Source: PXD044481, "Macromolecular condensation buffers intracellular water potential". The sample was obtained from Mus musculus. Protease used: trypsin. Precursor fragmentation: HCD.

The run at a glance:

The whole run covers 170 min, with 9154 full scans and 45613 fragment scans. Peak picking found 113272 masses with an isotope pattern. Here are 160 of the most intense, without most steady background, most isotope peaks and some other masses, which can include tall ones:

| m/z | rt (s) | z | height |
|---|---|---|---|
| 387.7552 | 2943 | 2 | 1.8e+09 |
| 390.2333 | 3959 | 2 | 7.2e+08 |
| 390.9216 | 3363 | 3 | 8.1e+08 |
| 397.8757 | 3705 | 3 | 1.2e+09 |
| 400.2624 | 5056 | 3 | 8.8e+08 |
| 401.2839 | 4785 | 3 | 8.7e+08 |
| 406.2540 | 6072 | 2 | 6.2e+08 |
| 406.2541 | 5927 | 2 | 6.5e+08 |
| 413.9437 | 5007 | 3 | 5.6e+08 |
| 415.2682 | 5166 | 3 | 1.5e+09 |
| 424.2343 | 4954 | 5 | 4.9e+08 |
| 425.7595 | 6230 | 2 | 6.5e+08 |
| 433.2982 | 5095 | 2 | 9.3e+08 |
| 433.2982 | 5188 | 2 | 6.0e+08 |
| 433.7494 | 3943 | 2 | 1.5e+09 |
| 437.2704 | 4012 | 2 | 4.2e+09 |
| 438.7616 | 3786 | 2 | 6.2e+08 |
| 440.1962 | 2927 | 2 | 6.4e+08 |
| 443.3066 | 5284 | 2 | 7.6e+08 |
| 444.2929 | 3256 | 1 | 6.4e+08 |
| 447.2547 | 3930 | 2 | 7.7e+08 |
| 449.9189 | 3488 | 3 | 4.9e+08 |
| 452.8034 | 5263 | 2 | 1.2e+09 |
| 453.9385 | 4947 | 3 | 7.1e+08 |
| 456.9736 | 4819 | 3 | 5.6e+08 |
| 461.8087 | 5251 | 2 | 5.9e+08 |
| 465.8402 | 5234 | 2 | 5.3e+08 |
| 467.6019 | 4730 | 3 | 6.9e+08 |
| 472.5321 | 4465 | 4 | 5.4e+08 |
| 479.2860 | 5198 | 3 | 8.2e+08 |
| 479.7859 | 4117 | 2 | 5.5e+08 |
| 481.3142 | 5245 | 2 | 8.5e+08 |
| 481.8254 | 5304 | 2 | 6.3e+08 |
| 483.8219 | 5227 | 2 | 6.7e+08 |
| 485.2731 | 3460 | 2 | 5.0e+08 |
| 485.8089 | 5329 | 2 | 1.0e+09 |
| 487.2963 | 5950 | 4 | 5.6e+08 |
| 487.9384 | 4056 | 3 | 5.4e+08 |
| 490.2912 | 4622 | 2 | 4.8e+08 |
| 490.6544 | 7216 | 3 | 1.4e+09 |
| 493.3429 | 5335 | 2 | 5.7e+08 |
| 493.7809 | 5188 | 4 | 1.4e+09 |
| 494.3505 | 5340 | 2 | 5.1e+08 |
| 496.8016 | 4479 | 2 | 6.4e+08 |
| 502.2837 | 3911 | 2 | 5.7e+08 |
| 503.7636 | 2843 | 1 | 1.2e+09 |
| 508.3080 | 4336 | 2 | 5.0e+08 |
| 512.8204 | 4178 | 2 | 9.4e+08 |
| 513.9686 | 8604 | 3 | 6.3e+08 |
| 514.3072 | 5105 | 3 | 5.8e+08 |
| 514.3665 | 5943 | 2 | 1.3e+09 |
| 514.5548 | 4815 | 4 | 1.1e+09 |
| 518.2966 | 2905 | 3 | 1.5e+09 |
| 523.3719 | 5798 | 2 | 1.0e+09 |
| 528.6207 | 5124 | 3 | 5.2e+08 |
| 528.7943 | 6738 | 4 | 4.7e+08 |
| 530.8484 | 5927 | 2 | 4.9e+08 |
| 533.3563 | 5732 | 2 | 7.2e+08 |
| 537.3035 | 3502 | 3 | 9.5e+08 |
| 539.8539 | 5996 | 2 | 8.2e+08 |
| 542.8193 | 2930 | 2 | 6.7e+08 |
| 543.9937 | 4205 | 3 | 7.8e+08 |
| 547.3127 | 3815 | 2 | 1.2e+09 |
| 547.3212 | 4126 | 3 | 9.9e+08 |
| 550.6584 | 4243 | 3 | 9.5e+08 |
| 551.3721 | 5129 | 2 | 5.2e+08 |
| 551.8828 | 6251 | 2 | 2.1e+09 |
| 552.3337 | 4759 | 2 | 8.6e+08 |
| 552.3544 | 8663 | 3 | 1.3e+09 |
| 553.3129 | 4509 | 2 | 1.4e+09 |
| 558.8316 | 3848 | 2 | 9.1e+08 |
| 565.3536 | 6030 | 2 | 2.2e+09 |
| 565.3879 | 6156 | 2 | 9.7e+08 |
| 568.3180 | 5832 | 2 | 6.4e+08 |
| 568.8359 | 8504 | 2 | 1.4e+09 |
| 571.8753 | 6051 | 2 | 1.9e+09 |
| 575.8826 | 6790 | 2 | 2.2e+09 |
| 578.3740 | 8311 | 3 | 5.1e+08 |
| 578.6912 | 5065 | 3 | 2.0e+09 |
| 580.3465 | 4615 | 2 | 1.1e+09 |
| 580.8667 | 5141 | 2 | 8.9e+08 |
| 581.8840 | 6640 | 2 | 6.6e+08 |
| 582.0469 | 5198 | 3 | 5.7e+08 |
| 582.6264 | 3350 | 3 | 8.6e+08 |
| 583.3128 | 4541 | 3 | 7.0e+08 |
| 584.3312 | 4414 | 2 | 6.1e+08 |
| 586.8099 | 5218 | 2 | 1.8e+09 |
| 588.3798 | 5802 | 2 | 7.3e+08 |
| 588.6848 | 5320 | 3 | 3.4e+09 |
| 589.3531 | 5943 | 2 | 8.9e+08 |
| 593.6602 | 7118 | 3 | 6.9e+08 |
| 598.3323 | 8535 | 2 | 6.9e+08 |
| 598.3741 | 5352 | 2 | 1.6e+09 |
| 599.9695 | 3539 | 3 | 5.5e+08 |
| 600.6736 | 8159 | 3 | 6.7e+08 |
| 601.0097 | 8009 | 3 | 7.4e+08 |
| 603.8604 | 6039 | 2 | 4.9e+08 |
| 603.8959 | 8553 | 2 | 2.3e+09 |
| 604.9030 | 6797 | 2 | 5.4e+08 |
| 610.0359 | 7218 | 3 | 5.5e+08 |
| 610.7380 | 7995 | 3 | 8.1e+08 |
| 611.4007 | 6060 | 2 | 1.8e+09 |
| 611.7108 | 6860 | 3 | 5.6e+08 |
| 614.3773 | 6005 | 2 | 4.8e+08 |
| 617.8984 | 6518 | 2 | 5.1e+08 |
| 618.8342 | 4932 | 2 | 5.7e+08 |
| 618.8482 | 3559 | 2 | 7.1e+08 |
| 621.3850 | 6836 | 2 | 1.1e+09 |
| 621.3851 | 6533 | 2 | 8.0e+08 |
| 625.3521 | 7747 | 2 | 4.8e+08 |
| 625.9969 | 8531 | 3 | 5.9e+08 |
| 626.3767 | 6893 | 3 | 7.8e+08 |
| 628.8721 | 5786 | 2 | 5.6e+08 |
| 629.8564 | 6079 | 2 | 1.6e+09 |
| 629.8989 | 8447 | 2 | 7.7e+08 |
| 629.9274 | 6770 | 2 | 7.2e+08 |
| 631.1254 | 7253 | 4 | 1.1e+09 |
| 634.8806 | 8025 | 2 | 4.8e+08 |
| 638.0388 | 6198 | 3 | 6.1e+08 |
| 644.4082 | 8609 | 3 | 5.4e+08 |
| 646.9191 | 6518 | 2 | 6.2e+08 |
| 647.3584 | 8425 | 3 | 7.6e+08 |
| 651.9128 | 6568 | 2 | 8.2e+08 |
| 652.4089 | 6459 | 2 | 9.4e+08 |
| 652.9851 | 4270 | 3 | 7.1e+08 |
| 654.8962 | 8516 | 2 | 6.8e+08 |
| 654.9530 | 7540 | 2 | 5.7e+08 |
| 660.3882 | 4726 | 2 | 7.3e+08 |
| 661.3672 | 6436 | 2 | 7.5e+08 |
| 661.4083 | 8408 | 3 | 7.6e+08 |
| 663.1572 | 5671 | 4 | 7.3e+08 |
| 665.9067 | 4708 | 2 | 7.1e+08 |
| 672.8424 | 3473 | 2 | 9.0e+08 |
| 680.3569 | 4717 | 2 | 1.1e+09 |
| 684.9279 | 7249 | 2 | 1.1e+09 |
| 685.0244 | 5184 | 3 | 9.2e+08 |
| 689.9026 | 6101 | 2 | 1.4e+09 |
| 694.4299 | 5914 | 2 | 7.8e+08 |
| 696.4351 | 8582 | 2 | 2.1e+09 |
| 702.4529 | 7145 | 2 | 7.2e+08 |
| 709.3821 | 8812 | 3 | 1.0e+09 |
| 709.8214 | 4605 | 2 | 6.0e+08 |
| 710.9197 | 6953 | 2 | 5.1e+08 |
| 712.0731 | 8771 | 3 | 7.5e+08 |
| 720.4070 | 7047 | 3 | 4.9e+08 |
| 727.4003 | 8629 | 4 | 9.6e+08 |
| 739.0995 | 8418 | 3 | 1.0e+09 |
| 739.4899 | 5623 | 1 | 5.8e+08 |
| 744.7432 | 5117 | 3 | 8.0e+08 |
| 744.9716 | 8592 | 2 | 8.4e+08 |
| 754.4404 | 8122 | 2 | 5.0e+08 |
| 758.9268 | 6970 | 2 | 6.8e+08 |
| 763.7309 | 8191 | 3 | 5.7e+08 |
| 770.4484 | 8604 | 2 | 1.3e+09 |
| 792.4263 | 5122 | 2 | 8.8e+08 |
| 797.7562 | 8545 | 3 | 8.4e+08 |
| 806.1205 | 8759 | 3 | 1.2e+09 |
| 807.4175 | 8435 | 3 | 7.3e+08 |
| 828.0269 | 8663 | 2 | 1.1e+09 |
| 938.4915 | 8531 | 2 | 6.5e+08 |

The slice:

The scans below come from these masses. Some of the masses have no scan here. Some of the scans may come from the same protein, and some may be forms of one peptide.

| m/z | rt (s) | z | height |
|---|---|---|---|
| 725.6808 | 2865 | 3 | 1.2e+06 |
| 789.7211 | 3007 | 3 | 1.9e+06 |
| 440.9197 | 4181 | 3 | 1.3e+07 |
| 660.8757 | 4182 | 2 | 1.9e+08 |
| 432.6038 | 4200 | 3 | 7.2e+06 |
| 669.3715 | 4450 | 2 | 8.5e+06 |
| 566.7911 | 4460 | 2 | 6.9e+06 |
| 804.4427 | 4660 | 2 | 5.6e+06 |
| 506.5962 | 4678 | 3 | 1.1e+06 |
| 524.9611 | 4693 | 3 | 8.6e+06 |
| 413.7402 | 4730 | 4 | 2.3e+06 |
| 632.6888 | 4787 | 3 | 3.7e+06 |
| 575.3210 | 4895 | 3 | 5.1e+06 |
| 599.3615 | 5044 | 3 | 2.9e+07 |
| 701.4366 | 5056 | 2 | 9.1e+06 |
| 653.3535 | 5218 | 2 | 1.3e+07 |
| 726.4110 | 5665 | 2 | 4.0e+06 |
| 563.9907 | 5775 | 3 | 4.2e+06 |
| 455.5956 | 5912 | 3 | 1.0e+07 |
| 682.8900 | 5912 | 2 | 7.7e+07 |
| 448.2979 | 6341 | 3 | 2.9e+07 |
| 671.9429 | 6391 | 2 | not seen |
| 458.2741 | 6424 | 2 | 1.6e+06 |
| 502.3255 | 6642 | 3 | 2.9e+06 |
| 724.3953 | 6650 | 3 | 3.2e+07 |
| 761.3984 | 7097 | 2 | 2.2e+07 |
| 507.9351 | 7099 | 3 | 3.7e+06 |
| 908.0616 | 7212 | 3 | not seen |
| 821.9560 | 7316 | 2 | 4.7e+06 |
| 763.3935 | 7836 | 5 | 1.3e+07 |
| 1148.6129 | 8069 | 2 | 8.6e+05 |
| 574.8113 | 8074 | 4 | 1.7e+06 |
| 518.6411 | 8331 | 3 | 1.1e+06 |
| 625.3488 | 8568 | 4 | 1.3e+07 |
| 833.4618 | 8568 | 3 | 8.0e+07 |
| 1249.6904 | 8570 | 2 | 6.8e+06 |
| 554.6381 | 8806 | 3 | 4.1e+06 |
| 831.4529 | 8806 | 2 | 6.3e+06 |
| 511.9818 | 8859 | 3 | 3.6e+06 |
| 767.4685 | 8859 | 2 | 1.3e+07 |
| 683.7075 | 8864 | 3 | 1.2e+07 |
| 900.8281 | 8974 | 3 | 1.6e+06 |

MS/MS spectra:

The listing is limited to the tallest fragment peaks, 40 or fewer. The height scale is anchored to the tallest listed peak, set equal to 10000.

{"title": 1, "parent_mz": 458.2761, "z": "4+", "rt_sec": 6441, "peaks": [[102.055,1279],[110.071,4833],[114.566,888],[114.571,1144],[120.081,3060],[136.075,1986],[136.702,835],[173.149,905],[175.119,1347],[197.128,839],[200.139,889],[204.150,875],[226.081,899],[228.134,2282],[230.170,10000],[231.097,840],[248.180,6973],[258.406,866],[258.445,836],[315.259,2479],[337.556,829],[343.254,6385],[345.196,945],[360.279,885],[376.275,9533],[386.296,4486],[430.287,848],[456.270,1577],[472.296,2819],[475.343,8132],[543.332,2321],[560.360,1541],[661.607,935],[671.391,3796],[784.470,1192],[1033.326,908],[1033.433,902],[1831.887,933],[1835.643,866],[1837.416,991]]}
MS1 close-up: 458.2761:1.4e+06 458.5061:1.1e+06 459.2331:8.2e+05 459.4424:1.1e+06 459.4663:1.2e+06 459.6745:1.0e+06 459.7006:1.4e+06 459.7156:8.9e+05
Interpretation: unknown

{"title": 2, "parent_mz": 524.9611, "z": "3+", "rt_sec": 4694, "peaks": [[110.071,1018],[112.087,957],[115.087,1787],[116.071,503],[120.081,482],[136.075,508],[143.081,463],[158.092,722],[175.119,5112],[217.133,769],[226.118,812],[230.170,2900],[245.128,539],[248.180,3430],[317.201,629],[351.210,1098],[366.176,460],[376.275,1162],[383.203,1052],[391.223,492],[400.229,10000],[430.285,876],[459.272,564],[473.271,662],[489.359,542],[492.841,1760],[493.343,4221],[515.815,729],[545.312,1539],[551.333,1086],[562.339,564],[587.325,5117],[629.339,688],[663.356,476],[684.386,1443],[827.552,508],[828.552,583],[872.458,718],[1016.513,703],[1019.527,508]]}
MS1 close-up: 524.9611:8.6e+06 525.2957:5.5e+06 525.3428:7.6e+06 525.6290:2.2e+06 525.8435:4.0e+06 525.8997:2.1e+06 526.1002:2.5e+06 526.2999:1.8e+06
Interpretation: [TMT6plex]-SIDRPFIDPQR (prob. 0.99)
Labelled peaks: y1 175.119, y3 400.229, y7 872.458, b1 317.201, b2 430.285, b3 545.312, b4^2 351.210, b6^2 473.271, b8^2 587.325, y1-NH3 158.092, y3-NH3 383.203, b4-NH3 684.386, b5-NH3^2 391.223, internal PF-CO 217.133, internal PQ 226.118, internal PF 245.128, R-NH3 immonium 112.087, F immonium 120.081, intact tag 230.170

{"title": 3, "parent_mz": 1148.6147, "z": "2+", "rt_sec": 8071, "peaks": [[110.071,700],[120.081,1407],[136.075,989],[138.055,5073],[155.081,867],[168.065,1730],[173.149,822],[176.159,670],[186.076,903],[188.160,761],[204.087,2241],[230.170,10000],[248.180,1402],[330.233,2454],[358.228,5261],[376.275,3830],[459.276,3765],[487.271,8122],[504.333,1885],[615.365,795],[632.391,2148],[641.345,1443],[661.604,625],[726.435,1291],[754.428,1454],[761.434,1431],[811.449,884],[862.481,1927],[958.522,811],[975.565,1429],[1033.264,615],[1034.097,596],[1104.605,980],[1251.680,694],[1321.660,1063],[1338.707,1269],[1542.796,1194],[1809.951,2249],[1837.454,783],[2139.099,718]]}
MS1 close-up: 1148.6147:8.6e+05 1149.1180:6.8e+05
Interpretation: [TMT6plex]-QEPGLGFSFELTEQQK[TMT6plex] (prob. 0.99)
Labelled peaks: y1 376.275, y2 504.333, y3 632.391, y4 761.434, y5 862.481, y6 975.565, y7 1104.605, y8 1251.680, y9 1338.707, y11 1542.796, y14 1809.951, b1 358.228, b2 487.271, b4 641.345, b5 754.428, b6 811.449, b7 958.522, b10 1321.660, y3-NH3 615.365, a1 330.233, a2 459.276, a5 726.435, internal PG 155.081, F immonium 120.081, intact tag 230.170

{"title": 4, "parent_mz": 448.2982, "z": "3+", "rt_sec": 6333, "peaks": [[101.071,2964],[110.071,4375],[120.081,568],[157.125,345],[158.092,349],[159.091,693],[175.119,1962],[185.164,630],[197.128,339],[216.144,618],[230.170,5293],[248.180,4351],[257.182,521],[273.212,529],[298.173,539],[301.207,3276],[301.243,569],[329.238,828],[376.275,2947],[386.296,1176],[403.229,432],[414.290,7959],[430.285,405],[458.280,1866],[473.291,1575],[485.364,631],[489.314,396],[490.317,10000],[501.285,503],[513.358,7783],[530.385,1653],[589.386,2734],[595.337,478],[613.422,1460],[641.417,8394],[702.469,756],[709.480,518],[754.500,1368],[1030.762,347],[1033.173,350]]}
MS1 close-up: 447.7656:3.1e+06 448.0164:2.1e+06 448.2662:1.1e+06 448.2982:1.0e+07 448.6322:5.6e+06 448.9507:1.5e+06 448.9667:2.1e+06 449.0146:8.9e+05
Interpretation: [TMT6plex]-AIVQLVNK[TMT6plex] (prob. 0.99)
Labelled peaks: y1 376.275, y2 490.317, y3 589.386, y4 702.469, b1 301.207, b2 414.290, b3 513.358, b4 641.417, b5 754.500, y2-NH3 473.291, a1 273.212, a2 386.296, a3 485.364, a4 613.422, Q immonium 101.071, intact tag 230.170

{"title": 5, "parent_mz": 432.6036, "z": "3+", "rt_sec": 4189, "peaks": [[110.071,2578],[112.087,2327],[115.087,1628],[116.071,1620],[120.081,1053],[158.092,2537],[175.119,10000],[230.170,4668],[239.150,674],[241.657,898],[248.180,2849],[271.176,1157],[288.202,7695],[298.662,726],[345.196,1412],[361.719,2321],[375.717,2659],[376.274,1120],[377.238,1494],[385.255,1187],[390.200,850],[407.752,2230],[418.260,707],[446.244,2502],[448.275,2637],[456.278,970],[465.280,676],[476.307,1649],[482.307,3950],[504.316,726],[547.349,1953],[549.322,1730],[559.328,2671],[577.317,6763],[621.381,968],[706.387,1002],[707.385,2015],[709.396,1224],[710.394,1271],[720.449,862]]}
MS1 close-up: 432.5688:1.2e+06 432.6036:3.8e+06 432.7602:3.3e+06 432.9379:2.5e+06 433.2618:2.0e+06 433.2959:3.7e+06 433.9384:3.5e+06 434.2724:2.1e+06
Interpretation: [TMT6plex]-DTLVRPPIR (prob. 0.99)
Labelled peaks: y1 175.119, y2 288.202, y3 385.255, y4 482.307, y4^2 241.657, y8^2 476.307, b1 345.196, b2 446.244, b3 559.328, b5^2 407.752, b6^2 456.278, y1-NH3 158.092, y2-NH3 271.176, y4-NH3 465.280, y5-NH3 621.381, y6-NH3 720.449, R-NH3 immonium 112.087, intact tag 230.170

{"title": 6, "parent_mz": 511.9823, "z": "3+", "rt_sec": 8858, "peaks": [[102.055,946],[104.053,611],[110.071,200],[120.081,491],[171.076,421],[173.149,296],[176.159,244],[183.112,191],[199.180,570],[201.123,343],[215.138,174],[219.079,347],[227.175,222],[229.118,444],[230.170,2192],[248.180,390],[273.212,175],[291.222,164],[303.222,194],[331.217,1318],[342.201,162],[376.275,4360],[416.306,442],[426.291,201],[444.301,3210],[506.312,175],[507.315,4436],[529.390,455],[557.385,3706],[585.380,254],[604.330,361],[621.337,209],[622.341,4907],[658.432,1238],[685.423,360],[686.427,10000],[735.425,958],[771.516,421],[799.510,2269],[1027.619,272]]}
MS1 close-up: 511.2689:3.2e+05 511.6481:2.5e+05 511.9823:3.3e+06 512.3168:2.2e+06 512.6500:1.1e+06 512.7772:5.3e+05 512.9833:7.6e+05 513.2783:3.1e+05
Interpretation: [TMT6plex]-TLLELLDMK[TMT6plex] (prob. 0.99)
Labelled peaks: y1 376.275, y2 507.315, y3 622.341, y4 735.425, b1 331.217, b2 444.301, b3 557.385, b4 686.427, b5 799.510, b7 1027.619, y3-H2O 604.330, b2-H2O 426.291, a1 303.222, a2 416.306, a3 529.390, a4 658.432, a5 771.516, internal LL-CO 199.180, internal LD-CO 201.123, internal LL 227.175, internal LD 229.118, internal LLD 342.201, E immonium 102.055, M immonium 104.053, intact tag 230.170

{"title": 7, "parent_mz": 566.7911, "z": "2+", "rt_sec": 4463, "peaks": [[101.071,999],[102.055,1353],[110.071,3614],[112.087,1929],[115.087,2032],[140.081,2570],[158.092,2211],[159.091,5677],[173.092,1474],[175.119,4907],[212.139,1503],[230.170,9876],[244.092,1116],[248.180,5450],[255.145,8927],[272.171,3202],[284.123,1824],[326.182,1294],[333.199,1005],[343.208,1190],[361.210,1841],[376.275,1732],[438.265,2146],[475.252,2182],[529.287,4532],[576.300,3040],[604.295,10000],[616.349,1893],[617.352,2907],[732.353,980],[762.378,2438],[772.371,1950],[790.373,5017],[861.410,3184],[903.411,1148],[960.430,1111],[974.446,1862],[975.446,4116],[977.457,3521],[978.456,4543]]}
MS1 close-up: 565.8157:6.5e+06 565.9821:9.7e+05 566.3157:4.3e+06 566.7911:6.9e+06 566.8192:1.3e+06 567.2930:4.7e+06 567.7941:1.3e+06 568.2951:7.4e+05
Interpretation: [TMT6plex]-MNEWAPR (prob. 0.99)
Labelled peaks: y1 175.119, y2 272.171, y3 343.208, y4 529.287, y6 772.371, b1 361.210, b2 475.252, b3 604.295, b4 790.373, b5 861.410, y1-NH3 158.092, y2-NH3 255.145, y3-NH3 326.182, a3 576.300, a4 762.378, internal NE 244.092, E immonium 102.055, R-NH3 immonium 112.087, W immonium 159.091, intact tag 230.170

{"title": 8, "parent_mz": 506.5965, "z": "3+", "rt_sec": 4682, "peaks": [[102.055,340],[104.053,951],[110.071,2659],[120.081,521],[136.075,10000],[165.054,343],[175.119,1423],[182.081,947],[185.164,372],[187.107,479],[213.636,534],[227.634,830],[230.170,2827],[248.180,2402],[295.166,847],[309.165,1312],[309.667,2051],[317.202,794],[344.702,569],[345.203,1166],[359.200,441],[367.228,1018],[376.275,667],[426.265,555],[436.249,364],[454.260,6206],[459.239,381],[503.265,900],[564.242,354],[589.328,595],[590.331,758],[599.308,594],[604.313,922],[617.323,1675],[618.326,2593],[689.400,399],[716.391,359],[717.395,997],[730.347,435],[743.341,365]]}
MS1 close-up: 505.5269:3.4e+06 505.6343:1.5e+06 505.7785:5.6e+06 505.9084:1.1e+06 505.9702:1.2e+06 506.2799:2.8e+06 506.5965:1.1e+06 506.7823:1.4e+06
Interpretation: [TMT6plex]-SADTLAMGMHVR (prob. 0.99)
Labelled peaks: y1 175.119, y5 599.308, y6 730.347, b1 317.202, b3 503.265, b4 604.313, b5 717.395, a5 689.400, M immonium 104.053, H immonium 110.071, intact tag 230.170

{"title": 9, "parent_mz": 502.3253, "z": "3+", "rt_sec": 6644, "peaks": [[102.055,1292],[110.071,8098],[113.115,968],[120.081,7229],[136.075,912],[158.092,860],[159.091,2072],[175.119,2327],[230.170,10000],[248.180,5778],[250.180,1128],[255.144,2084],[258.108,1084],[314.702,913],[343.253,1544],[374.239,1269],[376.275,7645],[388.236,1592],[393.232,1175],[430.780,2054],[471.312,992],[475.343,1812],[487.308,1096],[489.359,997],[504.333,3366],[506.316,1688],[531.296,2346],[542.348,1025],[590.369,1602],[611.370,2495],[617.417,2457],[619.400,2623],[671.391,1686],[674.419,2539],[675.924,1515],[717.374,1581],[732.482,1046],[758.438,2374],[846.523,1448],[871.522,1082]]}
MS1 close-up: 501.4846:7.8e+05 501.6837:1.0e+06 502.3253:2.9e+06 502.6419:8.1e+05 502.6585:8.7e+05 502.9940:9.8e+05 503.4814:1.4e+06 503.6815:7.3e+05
Interpretation: [TMT6plex]-IREFILQK[TMT6plex] (prob. 0.99)
Labelled peaks: y1 376.275, y2 504.333, y3 617.417, b1 343.253, b2^2 250.180, b3^2 314.702, b4^2 388.236, y2-NH3 487.308, b3-NH3 611.370, b4-NH3 758.438, b5-NH3 871.522, E immonium 102.055, F immonium 120.081, intact tag 230.170

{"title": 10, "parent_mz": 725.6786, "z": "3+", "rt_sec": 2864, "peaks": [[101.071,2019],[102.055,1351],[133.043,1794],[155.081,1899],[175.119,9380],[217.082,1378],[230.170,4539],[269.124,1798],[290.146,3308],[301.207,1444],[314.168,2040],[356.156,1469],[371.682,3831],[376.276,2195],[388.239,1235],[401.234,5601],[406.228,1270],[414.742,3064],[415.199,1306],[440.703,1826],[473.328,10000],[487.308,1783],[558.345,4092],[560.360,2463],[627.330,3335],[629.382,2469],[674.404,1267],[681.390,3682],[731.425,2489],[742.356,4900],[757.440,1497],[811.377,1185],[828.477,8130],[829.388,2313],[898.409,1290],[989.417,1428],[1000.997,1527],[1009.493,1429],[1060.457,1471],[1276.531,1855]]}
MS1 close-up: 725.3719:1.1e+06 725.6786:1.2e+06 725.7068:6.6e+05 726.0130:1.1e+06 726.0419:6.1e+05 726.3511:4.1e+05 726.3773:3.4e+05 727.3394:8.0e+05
Interpretation: [TMT6plex]-GNPEDSC[Carbamidomethyl]ASEAPGNSPK[TMT6plex] (prob. 0.90)
Labelled peaks: y1 376.276, y2 473.328, y3 560.360, y4 674.404, y5 731.425, y6 828.477, y6^2 414.742, b2 401.234, b4 627.330, b5 742.356, b6 829.388, b7 989.417, b8 1060.457, b10 1276.531, y6-NH3^2 406.228, b6-H2O 811.377, internal PG 155.081, internal SE 217.082, internal PGN 269.124, internal PGNS 356.156, E immonium 102.055, C(cam) immonium 133.043, intact tag 230.170

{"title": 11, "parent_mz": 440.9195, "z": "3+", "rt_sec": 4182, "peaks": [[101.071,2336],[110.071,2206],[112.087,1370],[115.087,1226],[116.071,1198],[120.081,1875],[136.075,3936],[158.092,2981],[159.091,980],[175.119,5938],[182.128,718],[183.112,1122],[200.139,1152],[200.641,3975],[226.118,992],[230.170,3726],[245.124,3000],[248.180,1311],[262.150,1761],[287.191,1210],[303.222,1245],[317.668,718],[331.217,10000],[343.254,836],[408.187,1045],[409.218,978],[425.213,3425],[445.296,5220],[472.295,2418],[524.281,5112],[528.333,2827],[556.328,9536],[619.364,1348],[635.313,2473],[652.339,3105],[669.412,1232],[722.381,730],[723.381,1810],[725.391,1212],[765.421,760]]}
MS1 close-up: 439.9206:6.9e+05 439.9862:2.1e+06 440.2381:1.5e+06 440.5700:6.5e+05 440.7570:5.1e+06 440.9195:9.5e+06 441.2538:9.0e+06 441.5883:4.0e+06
Interpretation: [TMT6plex]-TPQIQVYSR (prob. 0.99)
Labelled peaks: y1 175.119, y2 262.150, y3 425.213, y4 524.281, y5 652.339, y6 765.421, b1 331.217, b3 556.328, b4 669.412, y1-NH3 158.092, y2-NH3 245.124, y3-NH3 408.187, y5-NH3 635.313, y5-H2O^2 317.668, a1 303.222, a3 528.333, internal PQ 226.118, Q immonium 101.071, R-NH3 immonium 112.087, Y immonium 136.075, intact tag 230.170

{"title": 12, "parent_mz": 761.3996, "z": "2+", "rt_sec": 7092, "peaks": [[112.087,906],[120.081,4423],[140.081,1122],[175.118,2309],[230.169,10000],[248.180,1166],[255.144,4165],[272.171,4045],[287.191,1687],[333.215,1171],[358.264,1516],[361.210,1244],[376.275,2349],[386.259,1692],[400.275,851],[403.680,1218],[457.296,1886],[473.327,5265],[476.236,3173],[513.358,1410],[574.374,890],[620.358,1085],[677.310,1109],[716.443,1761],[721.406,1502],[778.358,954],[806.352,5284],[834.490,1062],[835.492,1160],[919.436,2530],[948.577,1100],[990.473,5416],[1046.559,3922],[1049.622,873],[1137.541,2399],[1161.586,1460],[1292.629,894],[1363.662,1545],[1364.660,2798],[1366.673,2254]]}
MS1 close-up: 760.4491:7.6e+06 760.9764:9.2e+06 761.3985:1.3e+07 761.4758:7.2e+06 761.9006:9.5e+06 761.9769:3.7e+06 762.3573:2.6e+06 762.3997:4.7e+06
Interpretation: [TMT6plex]-MDSNELAFIPR (prob. 0.99)
Labelled peaks: y1 175.118, y2 272.171, y6 716.443, y9 1046.559, y10 1161.586, b1 361.210, b2 476.236, b4 677.310, b5 806.352, b6 919.436, b7 990.473, b8 1137.541, y2-NH3 255.144, a1 333.215, a5 778.358, R-NH3 immonium 112.087, F immonium 120.081, intact tag 230.169

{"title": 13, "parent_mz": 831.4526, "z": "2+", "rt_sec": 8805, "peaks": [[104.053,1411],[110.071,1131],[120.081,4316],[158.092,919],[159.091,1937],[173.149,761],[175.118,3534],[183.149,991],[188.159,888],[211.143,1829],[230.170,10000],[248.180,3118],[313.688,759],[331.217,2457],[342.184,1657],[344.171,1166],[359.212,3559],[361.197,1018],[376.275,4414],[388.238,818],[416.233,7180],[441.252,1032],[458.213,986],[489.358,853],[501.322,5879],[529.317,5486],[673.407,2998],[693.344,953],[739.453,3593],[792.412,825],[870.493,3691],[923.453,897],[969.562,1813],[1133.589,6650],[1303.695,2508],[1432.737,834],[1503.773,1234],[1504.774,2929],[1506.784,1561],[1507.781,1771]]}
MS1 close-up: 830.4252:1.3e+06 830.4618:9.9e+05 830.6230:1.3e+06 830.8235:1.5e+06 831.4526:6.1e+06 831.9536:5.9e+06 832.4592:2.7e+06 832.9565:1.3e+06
Interpretation: [TMT6plex]-EGLPLMVFANWR (prob. 0.99)
Labelled peaks: y1 175.118, y2 361.197, y5 693.344, y6 792.412, y7 923.453, y9 1133.589, y11 1303.695, b1 359.212, b2 416.233, b3 529.317, b5 739.453, b6 870.493, b7 969.562, y1-NH3 158.092, y2-NH3 344.171, y3-NH3 458.213, a1 331.217, a2 388.238, a3 501.322, internal LP-CO 183.149, internal LP 211.143, internal PLM 342.184, internal PLMV 441.252, M immonium 104.053, F immonium 120.081, W immonium 159.091, intact tag 230.170

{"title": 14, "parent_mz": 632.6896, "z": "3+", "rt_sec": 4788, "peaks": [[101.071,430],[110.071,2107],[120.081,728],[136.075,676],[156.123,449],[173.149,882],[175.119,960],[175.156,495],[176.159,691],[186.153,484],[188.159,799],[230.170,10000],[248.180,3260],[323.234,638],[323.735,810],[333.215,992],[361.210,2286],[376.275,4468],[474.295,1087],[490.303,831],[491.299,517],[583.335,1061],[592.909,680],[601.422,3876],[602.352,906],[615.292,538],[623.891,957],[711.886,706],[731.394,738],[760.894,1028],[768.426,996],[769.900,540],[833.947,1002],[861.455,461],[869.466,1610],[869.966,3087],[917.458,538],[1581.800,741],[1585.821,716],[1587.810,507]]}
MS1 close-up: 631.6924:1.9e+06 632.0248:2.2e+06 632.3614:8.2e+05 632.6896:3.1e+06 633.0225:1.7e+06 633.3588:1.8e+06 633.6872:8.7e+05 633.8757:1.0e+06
Interpretation: [TMT6plex]-MLQEGEMK[TMT6plex]DK[TMT6plex] (prob. 0.99)
Labelled peaks: y1 376.275, y2 491.299, y4^2 490.303, y6^2 583.335, y8^2 711.886, y9^2 768.426, b1 361.210, b2 474.295, b3 602.352, b4 731.394, b6 917.458, b9^2 760.894, a1 333.215, Q immonium 101.071, intact tag 230.170

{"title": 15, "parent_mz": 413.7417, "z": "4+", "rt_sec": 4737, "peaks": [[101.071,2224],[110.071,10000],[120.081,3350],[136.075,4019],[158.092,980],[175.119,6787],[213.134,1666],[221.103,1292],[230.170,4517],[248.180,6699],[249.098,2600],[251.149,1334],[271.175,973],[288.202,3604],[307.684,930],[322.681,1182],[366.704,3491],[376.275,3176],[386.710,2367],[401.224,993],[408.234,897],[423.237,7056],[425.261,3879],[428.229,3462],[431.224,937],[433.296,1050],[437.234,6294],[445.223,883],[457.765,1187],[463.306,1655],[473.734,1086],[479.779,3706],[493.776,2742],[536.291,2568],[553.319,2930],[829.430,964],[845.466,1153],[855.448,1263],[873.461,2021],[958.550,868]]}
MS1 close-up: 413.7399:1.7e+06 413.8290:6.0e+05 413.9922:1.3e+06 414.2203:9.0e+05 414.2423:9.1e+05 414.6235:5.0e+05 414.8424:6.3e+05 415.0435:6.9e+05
Interpretation: [TMT6plex]-REEAGTLLQHLR (prob. 0.99)
Labelled peaks: y1 175.119, y2 288.202, y3 425.261, y3^2 213.134, y4 553.319, b3^2 322.681, b5^2 386.710, b6 873.461, b6^2 437.234, b7^2 493.776, y1-NH3 158.092, y2-NH3 271.175, y3-NH3 408.234, y4-NH3 536.291, b6-H2O 855.448, b6-H2O^2 428.229, a6 845.466, internal HL 251.149, Q immonium 101.071, H immonium 110.071, intact tag 230.170

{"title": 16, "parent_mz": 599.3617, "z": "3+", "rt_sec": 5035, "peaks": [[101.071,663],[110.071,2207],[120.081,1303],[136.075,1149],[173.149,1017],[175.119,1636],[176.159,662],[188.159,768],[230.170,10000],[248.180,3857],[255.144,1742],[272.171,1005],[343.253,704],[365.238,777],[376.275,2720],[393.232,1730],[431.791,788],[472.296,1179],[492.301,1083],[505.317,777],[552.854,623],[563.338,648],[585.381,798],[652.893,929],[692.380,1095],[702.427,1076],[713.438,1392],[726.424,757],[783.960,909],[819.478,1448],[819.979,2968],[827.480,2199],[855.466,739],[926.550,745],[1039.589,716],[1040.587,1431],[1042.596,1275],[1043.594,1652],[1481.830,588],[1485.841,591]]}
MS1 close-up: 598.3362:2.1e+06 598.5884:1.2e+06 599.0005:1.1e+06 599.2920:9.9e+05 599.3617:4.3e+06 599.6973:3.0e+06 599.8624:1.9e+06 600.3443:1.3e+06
Interpretation: [TMT6plex]-YVAEIEK[TMT6plex]EK[TMT6plex] (prob. 0.99)
Labelled peaks: y1 376.275, y2 505.317, y3^2 431.791, y5^2 552.854, y7^2 652.893, y8^2 702.427, b1 393.232, b2 492.301, b3 563.338, b4 692.380, a1 365.238, Y immonium 136.075, intact tag 230.170

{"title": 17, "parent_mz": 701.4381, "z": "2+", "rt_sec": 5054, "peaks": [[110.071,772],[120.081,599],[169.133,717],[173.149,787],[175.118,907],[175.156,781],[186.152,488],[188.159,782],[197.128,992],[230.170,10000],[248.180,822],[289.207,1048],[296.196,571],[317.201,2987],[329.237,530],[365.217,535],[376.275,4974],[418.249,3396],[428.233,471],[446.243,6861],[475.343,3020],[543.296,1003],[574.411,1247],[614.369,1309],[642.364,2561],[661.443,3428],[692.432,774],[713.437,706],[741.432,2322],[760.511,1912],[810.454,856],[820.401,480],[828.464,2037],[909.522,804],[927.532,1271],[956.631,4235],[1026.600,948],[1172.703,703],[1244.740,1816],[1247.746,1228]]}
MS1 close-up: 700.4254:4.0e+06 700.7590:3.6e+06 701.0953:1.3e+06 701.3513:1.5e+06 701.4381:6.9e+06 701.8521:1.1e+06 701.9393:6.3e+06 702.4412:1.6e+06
Interpretation: [TMT6plex]-SEPVVSVVK[TMT6plex] (prob. 0.99)
Labelled peaks: y1 376.275, y2 475.343, y3 574.411, y4 661.443, y5 760.511, y7 956.631, b1 317.201, b2 446.243, b3 543.296, b4 642.364, b5 741.432, b6 828.464, b7 927.532, b8 1026.600, b2-H2O 428.233, b6-H2O 810.454, b7-H2O 909.522, a1 289.207, a2 418.249, a4 614.369, a5 713.437, precursor-H2O^2 692.432, internal PV-CO 169.133, internal PV 197.128, internal PVV 296.196, intact tag 230.170

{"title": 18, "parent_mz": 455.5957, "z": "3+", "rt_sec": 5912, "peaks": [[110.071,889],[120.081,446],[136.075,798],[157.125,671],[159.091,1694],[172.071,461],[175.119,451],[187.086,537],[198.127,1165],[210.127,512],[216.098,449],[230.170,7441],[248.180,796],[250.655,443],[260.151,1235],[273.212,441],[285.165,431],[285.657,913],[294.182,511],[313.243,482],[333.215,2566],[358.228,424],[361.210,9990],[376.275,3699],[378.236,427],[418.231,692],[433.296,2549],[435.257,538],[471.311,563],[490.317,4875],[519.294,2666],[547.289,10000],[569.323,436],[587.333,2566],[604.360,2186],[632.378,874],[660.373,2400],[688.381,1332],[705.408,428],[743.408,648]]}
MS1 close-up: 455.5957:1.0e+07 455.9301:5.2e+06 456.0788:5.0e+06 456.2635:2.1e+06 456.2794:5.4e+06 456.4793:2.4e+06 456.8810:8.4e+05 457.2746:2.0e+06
Interpretation: [TMT6plex]-MWITNGGK[TMT6plex] (prob. 0.99)
Labelled peaks: y1 376.275, y2 433.296, y3 490.317, y4 604.360, y5 705.408, b1 361.210, b2 547.289, b3 660.373, y4-NH3 587.333, y5-NH3 688.381, b4-H2O 743.408, a1 333.215, a2 519.294, a3 632.378, internal NG 172.071, internal TN 216.098, W immonium 159.091, intact tag 230.170

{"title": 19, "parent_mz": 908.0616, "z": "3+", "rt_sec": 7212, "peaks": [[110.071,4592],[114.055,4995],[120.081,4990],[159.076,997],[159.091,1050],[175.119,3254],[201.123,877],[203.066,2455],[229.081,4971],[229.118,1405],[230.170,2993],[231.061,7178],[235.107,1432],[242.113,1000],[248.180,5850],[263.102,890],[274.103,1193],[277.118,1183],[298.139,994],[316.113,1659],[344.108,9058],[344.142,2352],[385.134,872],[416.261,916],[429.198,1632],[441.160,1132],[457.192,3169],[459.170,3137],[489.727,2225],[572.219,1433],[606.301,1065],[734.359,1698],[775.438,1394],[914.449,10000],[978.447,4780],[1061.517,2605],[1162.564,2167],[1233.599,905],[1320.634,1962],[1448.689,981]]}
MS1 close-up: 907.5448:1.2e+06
Interpretation: [Acetyl]-ADEIDFTTGDAGASSTYPM[Oxidation]QC[Carbamidomethyl]SALR (prob. 0.70)
Labelled peaks: y1 175.119, y5 606.301, y6 734.359, y8 978.447, y8^2 489.727, b1 114.055, b2 229.081, y8-CH4SO 914.449, internal TGD 274.103, F immonium 120.081

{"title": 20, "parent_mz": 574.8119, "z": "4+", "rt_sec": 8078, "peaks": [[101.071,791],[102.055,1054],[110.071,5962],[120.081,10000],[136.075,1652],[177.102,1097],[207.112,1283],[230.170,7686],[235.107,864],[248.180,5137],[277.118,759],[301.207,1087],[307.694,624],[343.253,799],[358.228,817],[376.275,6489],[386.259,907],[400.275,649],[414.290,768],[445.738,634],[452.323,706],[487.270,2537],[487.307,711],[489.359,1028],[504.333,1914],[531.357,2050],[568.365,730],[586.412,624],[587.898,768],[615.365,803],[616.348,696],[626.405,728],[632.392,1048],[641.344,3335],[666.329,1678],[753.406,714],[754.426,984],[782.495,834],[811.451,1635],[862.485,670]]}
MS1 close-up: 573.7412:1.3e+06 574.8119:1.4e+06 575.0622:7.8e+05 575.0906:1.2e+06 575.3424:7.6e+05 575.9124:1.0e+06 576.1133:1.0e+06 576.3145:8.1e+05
The same neutral mass as scan 3, at another charge and at about the same time. The peaks in common include scan 3's b2, b4, b5, b6, y1, y2, y3 and y5.
Interpretation: [TMT6plex]-QEPGLGFSFELTEQQK[TMT6plex] (prob. 0.99)
Labelled peaks: y1 376.275, y2 504.333, y3 632.392, y5 862.485, b1 358.228, b2 487.270, b4 641.344, b5 754.426, b6 811.451, y2-NH3 487.307, y3-NH3 615.365, internal FS-CO 207.112, internal FS 235.107, internal FE 277.118, Q immonium 101.071, E immonium 102.055, F immonium 120.081, intact tag 230.170

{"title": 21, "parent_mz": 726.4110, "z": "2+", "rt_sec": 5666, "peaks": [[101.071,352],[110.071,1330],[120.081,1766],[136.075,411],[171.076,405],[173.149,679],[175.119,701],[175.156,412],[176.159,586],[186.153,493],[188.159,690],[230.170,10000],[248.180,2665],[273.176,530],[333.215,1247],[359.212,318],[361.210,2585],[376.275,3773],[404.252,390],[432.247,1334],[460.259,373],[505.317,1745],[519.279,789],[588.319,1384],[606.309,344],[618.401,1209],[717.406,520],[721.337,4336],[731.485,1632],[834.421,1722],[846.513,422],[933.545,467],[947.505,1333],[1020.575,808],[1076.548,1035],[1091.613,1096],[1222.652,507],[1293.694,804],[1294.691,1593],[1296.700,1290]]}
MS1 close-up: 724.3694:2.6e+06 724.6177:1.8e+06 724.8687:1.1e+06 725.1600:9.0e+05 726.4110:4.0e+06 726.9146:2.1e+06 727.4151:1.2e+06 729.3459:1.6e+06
Interpretation: [TMT6plex]-MASSDLLEK[TMT6plex] (prob. 0.99)
Labelled peaks: y1 376.275, y2 505.317, y3 618.401, y4 731.485, y5 846.513, y6 933.545, y7 1020.575, y8 1091.613, b1 361.210, b2 432.247, b3 519.279, b4 606.309, b5 721.337, b6 834.421, b7 947.505, b8 1076.548, a1 333.215, a2 404.252, precursor-H2O^2 717.406, intact tag 230.170

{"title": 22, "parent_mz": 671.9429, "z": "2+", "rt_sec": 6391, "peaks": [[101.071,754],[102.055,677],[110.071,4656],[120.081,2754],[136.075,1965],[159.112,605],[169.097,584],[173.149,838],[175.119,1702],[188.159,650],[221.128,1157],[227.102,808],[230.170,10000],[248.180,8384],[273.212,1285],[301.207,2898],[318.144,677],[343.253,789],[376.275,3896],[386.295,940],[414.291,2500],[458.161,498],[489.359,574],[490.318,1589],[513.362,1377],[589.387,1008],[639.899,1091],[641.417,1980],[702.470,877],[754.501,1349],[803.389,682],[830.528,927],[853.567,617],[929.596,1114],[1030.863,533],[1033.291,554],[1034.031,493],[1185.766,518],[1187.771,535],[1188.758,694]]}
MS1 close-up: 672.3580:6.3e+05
The same neutral mass as scan 4, at another charge. Shared peaks include scan 4's b2, b3, b4, b5, y1, y2, y3 and y4.
Interpretation: [TMT6plex]-AIVQLVNK[TMT6plex] (prob. 0.99)
Labelled peaks: y1 376.275, y2 490.318, y3 589.387, y4 702.470, y5 830.528, y6 929.596, b1 301.207, b2 414.291, b3 513.362, b4 641.417, b5 754.501, b6 853.567, a1 273.212, a2 386.295, Q immonium 101.071, intact tag 230.170

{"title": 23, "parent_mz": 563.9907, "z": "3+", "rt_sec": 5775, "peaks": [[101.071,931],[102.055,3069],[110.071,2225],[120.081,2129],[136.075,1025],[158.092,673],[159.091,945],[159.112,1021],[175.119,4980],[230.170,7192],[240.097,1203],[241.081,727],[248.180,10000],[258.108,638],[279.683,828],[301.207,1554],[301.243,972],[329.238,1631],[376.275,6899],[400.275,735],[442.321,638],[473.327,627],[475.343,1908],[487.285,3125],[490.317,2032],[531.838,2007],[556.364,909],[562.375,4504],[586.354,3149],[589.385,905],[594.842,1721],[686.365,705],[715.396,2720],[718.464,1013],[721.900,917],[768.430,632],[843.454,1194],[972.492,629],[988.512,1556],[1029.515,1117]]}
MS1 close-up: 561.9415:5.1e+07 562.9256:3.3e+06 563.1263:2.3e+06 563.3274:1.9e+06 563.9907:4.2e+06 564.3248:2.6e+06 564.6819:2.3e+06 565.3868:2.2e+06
Interpretation: [TMT6plex]-AWVEQEGVSVK[TMT6plex] (prob. 0.99)
Labelled peaks: y1 376.275, y2 475.343, y3 562.375, y5 718.464, b1 301.207, b2 487.285, b3 586.354, b4 715.396, b5 843.454, b6 972.492, b7 1029.515, Q immonium 101.071, E immonium 102.055, W immonium 159.091, intact tag 230.170

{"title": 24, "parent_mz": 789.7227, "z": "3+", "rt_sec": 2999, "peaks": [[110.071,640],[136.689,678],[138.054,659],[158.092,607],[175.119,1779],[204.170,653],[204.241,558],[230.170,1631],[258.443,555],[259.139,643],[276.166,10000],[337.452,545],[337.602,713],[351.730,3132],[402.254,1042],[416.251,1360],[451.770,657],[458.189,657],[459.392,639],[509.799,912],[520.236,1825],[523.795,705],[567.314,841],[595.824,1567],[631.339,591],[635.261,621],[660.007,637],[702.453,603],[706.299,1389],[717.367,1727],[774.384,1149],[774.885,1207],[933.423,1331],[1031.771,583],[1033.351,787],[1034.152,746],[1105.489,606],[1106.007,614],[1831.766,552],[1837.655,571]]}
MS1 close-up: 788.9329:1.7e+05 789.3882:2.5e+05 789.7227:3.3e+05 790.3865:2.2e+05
Interpretation: [TMT6plex]-K[TMT6plex]DEAGSSGAGDNLADEDTR picked at isotope +1 (prob. 0.99)
Labelled peaks: y1 175.119, y2 276.166, y4 520.236, y5 635.261, y6 706.299, y8 933.423, b2 702.453, b2^2 351.730, b3^2 416.251, b4^2 451.770, b6^2 523.795, b7^2 567.314, b8^2 595.824, b9^2 631.339, b11^2 717.367, b12^2 774.384, y1-NH3 158.092, y2-NH3 259.139, intact tag 230.170, b12^2 iso1 774.885

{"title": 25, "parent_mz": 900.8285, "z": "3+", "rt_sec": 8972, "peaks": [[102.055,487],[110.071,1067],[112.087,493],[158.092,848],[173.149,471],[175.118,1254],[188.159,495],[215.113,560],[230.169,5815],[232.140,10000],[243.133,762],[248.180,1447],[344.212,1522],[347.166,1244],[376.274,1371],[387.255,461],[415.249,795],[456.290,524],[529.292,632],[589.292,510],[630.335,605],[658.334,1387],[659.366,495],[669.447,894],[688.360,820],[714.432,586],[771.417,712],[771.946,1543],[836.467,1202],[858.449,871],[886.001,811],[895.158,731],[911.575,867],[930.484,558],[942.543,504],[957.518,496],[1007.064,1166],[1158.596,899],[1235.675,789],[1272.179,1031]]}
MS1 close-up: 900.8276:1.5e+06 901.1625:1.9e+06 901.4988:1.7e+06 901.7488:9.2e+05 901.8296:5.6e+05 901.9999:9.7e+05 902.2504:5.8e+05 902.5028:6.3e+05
Interpretation: [TMT6plex]-NANELSVLK[TMT6plex]DEVLEVLEDGR (prob. 0.99)
Labelled peaks: y1 175.118, y2 232.140, y3 347.166, y5 589.292, y6 688.360, y8 930.484, y10 1158.596, b1 344.212, b2 415.249, b3 529.292, b4 658.334, b5 771.417, b6 858.449, b7 957.518, b9^2 714.432, b10^2 771.946, b11^2 836.467, b12^2 886.001, b13^2 942.543, b14^2 1007.064, y1-NH3 158.092, y2-NH3 215.113, a2 387.255, a4 630.335, precursor-NH3^3 895.158, internal EL 243.133, E immonium 102.055, R-NH3 immonium 112.087, intact tag 230.169

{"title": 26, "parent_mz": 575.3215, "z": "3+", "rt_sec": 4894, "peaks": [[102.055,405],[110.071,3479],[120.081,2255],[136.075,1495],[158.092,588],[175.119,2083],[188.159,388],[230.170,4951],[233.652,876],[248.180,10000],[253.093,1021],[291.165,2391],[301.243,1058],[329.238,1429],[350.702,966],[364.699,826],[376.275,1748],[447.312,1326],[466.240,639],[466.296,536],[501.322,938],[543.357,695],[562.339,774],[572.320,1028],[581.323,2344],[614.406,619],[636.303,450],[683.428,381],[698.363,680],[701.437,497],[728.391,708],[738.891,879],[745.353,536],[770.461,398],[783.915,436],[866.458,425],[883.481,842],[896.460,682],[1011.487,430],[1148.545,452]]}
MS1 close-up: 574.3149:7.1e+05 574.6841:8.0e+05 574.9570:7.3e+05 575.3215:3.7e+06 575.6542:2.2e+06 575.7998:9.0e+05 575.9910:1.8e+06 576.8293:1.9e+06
Interpretation: [TMT6plex]-ALSLSSADSTDAK[TMT6plex] (prob. 0.90)
Labelled peaks: y1 376.275, y2 447.312, y3 562.339, b3 501.322, b4 614.406, b5 701.437, b5-H2O 683.428, b6-H2O 770.461, intact tag 230.170

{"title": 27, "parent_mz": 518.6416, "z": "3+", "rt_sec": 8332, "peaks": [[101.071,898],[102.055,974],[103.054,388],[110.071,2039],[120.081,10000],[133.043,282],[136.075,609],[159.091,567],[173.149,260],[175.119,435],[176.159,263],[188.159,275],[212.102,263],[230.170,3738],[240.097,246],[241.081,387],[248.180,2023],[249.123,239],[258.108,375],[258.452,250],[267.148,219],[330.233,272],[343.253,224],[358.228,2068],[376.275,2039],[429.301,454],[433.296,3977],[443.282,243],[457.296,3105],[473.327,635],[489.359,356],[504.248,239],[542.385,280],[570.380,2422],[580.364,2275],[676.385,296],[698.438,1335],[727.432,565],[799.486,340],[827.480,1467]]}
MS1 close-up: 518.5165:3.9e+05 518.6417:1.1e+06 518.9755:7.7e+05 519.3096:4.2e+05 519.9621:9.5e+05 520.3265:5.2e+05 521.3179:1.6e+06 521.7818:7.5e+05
Interpretation: [TMT6plex]-QVIQEFFGK[TMT6plex] (prob. 0.99)
Labelled peaks: y1 376.275, y2 433.296, y3 580.364, y4 727.432, b1 358.228, b2 457.296, b3 570.380, b4 698.438, b5 827.480, a1 330.233, a2 429.301, a3 542.385, a5 799.486, internal QE-H2O 240.097, internal QE 258.108, Q immonium 101.071, E immonium 102.055, F immonium 120.081, intact tag 230.170

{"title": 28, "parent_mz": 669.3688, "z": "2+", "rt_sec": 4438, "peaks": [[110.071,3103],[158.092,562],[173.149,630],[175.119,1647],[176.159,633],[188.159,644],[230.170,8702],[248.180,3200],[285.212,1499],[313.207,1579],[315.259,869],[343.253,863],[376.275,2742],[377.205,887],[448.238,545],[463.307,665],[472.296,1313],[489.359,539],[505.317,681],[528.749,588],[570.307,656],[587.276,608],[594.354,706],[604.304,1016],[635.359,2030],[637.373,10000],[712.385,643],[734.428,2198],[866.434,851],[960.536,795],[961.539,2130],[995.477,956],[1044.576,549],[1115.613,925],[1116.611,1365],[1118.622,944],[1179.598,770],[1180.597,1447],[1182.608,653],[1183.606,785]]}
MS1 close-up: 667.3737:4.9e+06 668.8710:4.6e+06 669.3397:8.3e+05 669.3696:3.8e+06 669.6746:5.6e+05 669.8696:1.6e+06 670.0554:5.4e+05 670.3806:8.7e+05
Interpretation: [TMT6plex]-LEYVPSSASR (prob. 0.99)
Labelled peaks: y1 175.119, y6 604.304, y8 866.434, y9 995.477, b1 343.253, b2 472.296, b3 635.359, b4 734.428, y1-NH3 158.092, y6-NH3 587.276, a1 315.259, intact tag 230.170

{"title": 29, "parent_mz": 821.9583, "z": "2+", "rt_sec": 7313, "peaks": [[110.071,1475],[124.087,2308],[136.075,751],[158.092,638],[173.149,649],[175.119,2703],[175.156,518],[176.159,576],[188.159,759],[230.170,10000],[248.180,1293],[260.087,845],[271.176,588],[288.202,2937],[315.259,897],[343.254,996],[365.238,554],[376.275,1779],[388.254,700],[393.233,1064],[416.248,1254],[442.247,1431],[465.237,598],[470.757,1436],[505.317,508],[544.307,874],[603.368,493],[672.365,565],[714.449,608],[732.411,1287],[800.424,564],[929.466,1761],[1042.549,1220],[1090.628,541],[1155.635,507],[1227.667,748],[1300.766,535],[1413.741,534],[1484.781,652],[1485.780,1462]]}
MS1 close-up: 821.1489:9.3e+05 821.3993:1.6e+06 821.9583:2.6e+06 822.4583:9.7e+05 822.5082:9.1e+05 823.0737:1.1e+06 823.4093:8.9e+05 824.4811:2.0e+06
Interpretation: [TMT6plex]-WQQQELIAELR (prob. 0.99)
Labelled peaks: y1 175.119, y2 288.202, y6 714.449, y10 1227.667, b1 416.248, b2 544.307, b3 672.365, b4 800.424, b5 929.466, b6 1042.549, b7 1155.635, y1-NH3 158.092, y2-NH3 271.176, a1 388.254, intact tag 230.170

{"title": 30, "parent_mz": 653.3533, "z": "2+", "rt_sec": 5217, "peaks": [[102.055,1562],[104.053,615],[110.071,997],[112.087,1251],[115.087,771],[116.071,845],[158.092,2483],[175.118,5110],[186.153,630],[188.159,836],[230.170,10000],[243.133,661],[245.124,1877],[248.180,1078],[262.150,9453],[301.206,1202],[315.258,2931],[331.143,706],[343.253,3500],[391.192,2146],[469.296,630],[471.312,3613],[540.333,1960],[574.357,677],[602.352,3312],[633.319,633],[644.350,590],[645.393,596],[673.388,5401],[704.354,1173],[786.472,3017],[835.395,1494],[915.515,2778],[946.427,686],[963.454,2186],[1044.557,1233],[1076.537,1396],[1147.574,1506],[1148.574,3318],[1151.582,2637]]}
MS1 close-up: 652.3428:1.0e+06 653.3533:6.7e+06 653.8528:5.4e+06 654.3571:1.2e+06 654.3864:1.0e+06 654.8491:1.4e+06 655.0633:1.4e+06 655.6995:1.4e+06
Interpretation: [TMT6plex]-LQMALEESR (prob. 0.99)
Labelled peaks: y1 175.118, y2 262.150, y3 391.192, y5 633.319, y6 704.354, y7 835.395, y8 963.454, b1 343.253, b2 471.312, b3 602.352, b4 673.388, b5 786.472, b6 915.515, b7 1044.557, y1-NH3 158.092, y2-NH3 245.124, y8-NH3 946.427, a1 315.258, a3 574.357, a4 645.393, precursor-H2O^2 644.350, internal LE 243.133, internal QMA 331.143, E immonium 102.055, M immonium 104.053, R-NH3 immonium 112.087, intact tag 230.170

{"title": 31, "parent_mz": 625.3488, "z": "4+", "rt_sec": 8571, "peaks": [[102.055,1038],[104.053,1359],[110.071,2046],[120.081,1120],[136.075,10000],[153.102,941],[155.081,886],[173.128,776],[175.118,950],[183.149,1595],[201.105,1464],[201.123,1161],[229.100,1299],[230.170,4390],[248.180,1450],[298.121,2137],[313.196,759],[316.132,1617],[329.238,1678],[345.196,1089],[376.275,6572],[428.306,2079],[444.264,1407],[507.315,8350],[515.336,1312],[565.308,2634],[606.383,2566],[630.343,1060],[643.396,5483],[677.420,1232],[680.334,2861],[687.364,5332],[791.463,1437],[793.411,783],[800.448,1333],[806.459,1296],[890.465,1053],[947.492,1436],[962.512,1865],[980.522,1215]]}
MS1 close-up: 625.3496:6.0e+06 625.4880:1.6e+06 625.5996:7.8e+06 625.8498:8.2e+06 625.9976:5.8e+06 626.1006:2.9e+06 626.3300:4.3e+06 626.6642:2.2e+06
Interpretation: [TMT6plex]-VVSQYSSLLSPMSVNAVMK[TMT6plex] (prob. 0.99)
Labelled peaks: y1 376.275, y2 507.315, y3 606.383, y4 677.420, y5 791.463, b1 329.238, b2 428.306, b3 515.336, b4 643.396, b5 806.459, b7 980.522, b7-H2O 962.512, internal SL-CO 173.128, internal PM-CO 201.105, internal SL 201.123, internal PM 229.100, internal SPM-H2O 298.121, internal SPM 316.132, M immonium 104.053, Y immonium 136.075, intact tag 230.170

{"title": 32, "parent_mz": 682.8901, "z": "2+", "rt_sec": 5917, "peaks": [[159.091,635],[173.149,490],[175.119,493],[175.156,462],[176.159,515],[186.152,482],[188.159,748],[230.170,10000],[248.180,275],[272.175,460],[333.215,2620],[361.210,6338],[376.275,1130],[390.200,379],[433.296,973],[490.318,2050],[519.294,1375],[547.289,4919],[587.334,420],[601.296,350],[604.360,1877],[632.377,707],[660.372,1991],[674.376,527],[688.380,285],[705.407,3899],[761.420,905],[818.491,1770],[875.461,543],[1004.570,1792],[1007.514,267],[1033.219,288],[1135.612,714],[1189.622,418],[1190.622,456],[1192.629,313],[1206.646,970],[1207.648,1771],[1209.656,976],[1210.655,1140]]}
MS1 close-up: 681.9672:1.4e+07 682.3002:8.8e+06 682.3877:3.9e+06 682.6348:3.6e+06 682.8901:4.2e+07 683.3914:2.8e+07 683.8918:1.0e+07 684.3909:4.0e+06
The same neutral mass as scan 18, in a different charge state and at about the same time. Recurring here: that scan's b1, b2, b3, y1, y2, y3, y4 and y5.
Interpretation: [TMT6plex]-MWITNGGK[TMT6plex] (prob. 0.99)
Labelled peaks: y1 376.275, y2 433.296, y3 490.318, y4 604.360, y5 705.407, y6 818.491, y7 1004.570, b1 361.210, b2 547.289, b3 660.372, b4 761.420, b5 875.461, y4-NH3 587.334, y5-NH3 688.380, a1 333.215, a2 519.294, a3 632.377, precursor-NH3^2 674.376, W immonium 159.091, intact tag 230.170

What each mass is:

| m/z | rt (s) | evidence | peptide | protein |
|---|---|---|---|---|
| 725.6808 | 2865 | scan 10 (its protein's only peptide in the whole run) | [TMT6plex]-GNPEDSC[Carbamidomethyl]ASEAPGNSPK[TMT6plex] | Cys1 (rests on one peptide) |
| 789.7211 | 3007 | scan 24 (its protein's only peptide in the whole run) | [TMT6plex]-K[TMT6plex]DEAGSSGAGDNLADEDTR picked at isotope +1 | Fam83h (rests on one peptide) |
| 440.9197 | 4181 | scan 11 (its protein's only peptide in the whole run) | [TMT6plex]-TPQIQVYSR | B2m (rests on one peptide) |
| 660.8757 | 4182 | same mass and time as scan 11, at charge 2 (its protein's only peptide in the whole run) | [TMT6plex]-TPQIQVYSR | B2m (rests on one peptide) |
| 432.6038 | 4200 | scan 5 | [TMT6plex]-DTLVRPPIR | Ckap2 |
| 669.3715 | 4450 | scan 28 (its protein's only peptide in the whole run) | [TMT6plex]-LEYVPSSASR | Fam83h (rests on one peptide) |
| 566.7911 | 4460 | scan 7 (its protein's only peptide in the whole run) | [TMT6plex]-MNEWAPR | Prkrip1 (rests on one peptide) |
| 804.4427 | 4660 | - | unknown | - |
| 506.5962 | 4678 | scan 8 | [TMT6plex]-SADTLAMGMHVR | Prrc2b |
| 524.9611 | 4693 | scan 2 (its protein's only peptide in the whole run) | [TMT6plex]-SIDRPFIDPQR | Vps18 (rests on one peptide) |
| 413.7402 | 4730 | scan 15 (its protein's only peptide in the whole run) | [TMT6plex]-REEAGTLLQHLR | Lrrc75a (rests on one peptide) |
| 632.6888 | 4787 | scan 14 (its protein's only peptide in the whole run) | [TMT6plex]-MLQEGEMK[TMT6plex]DK[TMT6plex] | Gkap1 (rests on one peptide) |
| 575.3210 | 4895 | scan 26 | [TMT6plex]-ALSLSSADSTDAK[TMT6plex] | Prrc2b |
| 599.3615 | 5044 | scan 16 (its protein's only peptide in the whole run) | [TMT6plex]-YVAEIEK[TMT6plex]EK[TMT6plex] | Psma7 (rests on one peptide) |
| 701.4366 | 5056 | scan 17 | [TMT6plex]-SEPVVSVVK[TMT6plex] | Ckap2 |
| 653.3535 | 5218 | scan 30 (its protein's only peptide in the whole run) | [TMT6plex]-LQMALEESR | Epn2 (rests on one peptide) |
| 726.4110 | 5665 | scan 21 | [TMT6plex]-MASSDLLEK[TMT6plex] | Ripk1 |
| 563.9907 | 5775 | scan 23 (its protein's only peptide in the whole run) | [TMT6plex]-AWVEQEGVSVK[TMT6plex] | Anxa8 (rests on one peptide) |
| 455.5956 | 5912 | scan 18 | [TMT6plex]-MWITNGGK[TMT6plex] | Acadm |
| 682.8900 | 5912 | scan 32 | [TMT6plex]-MWITNGGK[TMT6plex] | Acadm |
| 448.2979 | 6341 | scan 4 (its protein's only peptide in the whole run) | [TMT6plex]-AIVQLVNK[TMT6plex] | Pafah1b3 (rests on one peptide) |
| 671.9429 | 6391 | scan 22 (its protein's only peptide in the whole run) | [TMT6plex]-AIVQLVNK[TMT6plex] | Pafah1b3 (rests on one peptide) |
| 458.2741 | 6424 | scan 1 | unknown | - |
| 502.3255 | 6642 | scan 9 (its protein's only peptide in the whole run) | [TMT6plex]-IREFILQK[TMT6plex] | Vps52 (rests on one peptide) |
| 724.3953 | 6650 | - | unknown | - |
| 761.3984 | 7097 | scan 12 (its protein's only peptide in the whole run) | [TMT6plex]-MDSNELAFIPR | Islr (rests on one peptide) |
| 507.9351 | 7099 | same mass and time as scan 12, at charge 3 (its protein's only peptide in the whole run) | [TMT6plex]-MDSNELAFIPR | Islr (rests on one peptide) |
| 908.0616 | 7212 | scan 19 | [Acetyl]-ADEIDFTTGDAGASSTYPM[Oxidation]QC[Carbamidomethyl]SALR (uncertain) | Eif5a2, if the peptide is right |
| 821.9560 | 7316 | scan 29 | [TMT6plex]-WQQQELIAELR | Fmnl3 |
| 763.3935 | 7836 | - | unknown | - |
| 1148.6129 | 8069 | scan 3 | [TMT6plex]-QEPGLGFSFELTEQQK[TMT6plex] | Acadm |
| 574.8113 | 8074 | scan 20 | [TMT6plex]-QEPGLGFSFELTEQQK[TMT6plex] | Acadm |
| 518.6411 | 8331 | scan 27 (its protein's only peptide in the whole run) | [TMT6plex]-QVIQEFFGK[TMT6plex] | Hspa13 (rests on one peptide) |
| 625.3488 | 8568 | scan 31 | [TMT6plex]-VVSQYSSLLSPMSVNAVMK[TMT6plex] | Cct4 |
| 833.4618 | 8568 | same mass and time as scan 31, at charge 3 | [TMT6plex]-VVSQYSSLLSPMSVNAVMK[TMT6plex] | Cct4 |
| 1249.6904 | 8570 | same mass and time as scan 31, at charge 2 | [TMT6plex]-VVSQYSSLLSPMSVNAVMK[TMT6plex] | Cct4 |
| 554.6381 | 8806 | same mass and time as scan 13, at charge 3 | [TMT6plex]-EGLPLMVFANWR | Acaca |
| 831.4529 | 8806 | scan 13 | [TMT6plex]-EGLPLMVFANWR | Acaca |
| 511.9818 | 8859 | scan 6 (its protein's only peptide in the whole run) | [TMT6plex]-TLLELLDMK[TMT6plex] | Uckl1 (rests on one peptide) |
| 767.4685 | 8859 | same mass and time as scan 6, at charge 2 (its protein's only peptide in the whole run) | [TMT6plex]-TLLELLDMK[TMT6plex] | Uckl1 (rests on one peptide) |
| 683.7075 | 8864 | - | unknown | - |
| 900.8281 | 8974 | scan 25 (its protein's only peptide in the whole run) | [TMT6plex]-NANELSVLK[TMT6plex]DEVLEVLEDGR | Eps8l2 (rests on one peptide) |

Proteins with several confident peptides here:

- Scans 3, 18, 20 and 32: 2 peptides of Medium-chain specific acyl-CoA dehydrogenase, mitochondrial (Acadm, P45952). These scans cover residues 31-46 and 190-197 of its 421 residues.
- Scans 5 and 17: 2 peptides of Cytoskeleton-associated protein 2 (Ckap2, Q3V1H1). These scans cover residues 247-255 and 290-298 of its 664 residues.
- Scans 8 and 26: 2 peptides of Protein PRRC2B (Prrc2b, Q7TPM1). These scans cover residues 413-425 and 781-792 of its 1486 residues.
- Scans 24 and 28: 2 peptides of Protein FAM83H (Fam83h, Q148V8). These scans cover residues 507-516 and 1172-1190 of its 1209 residues.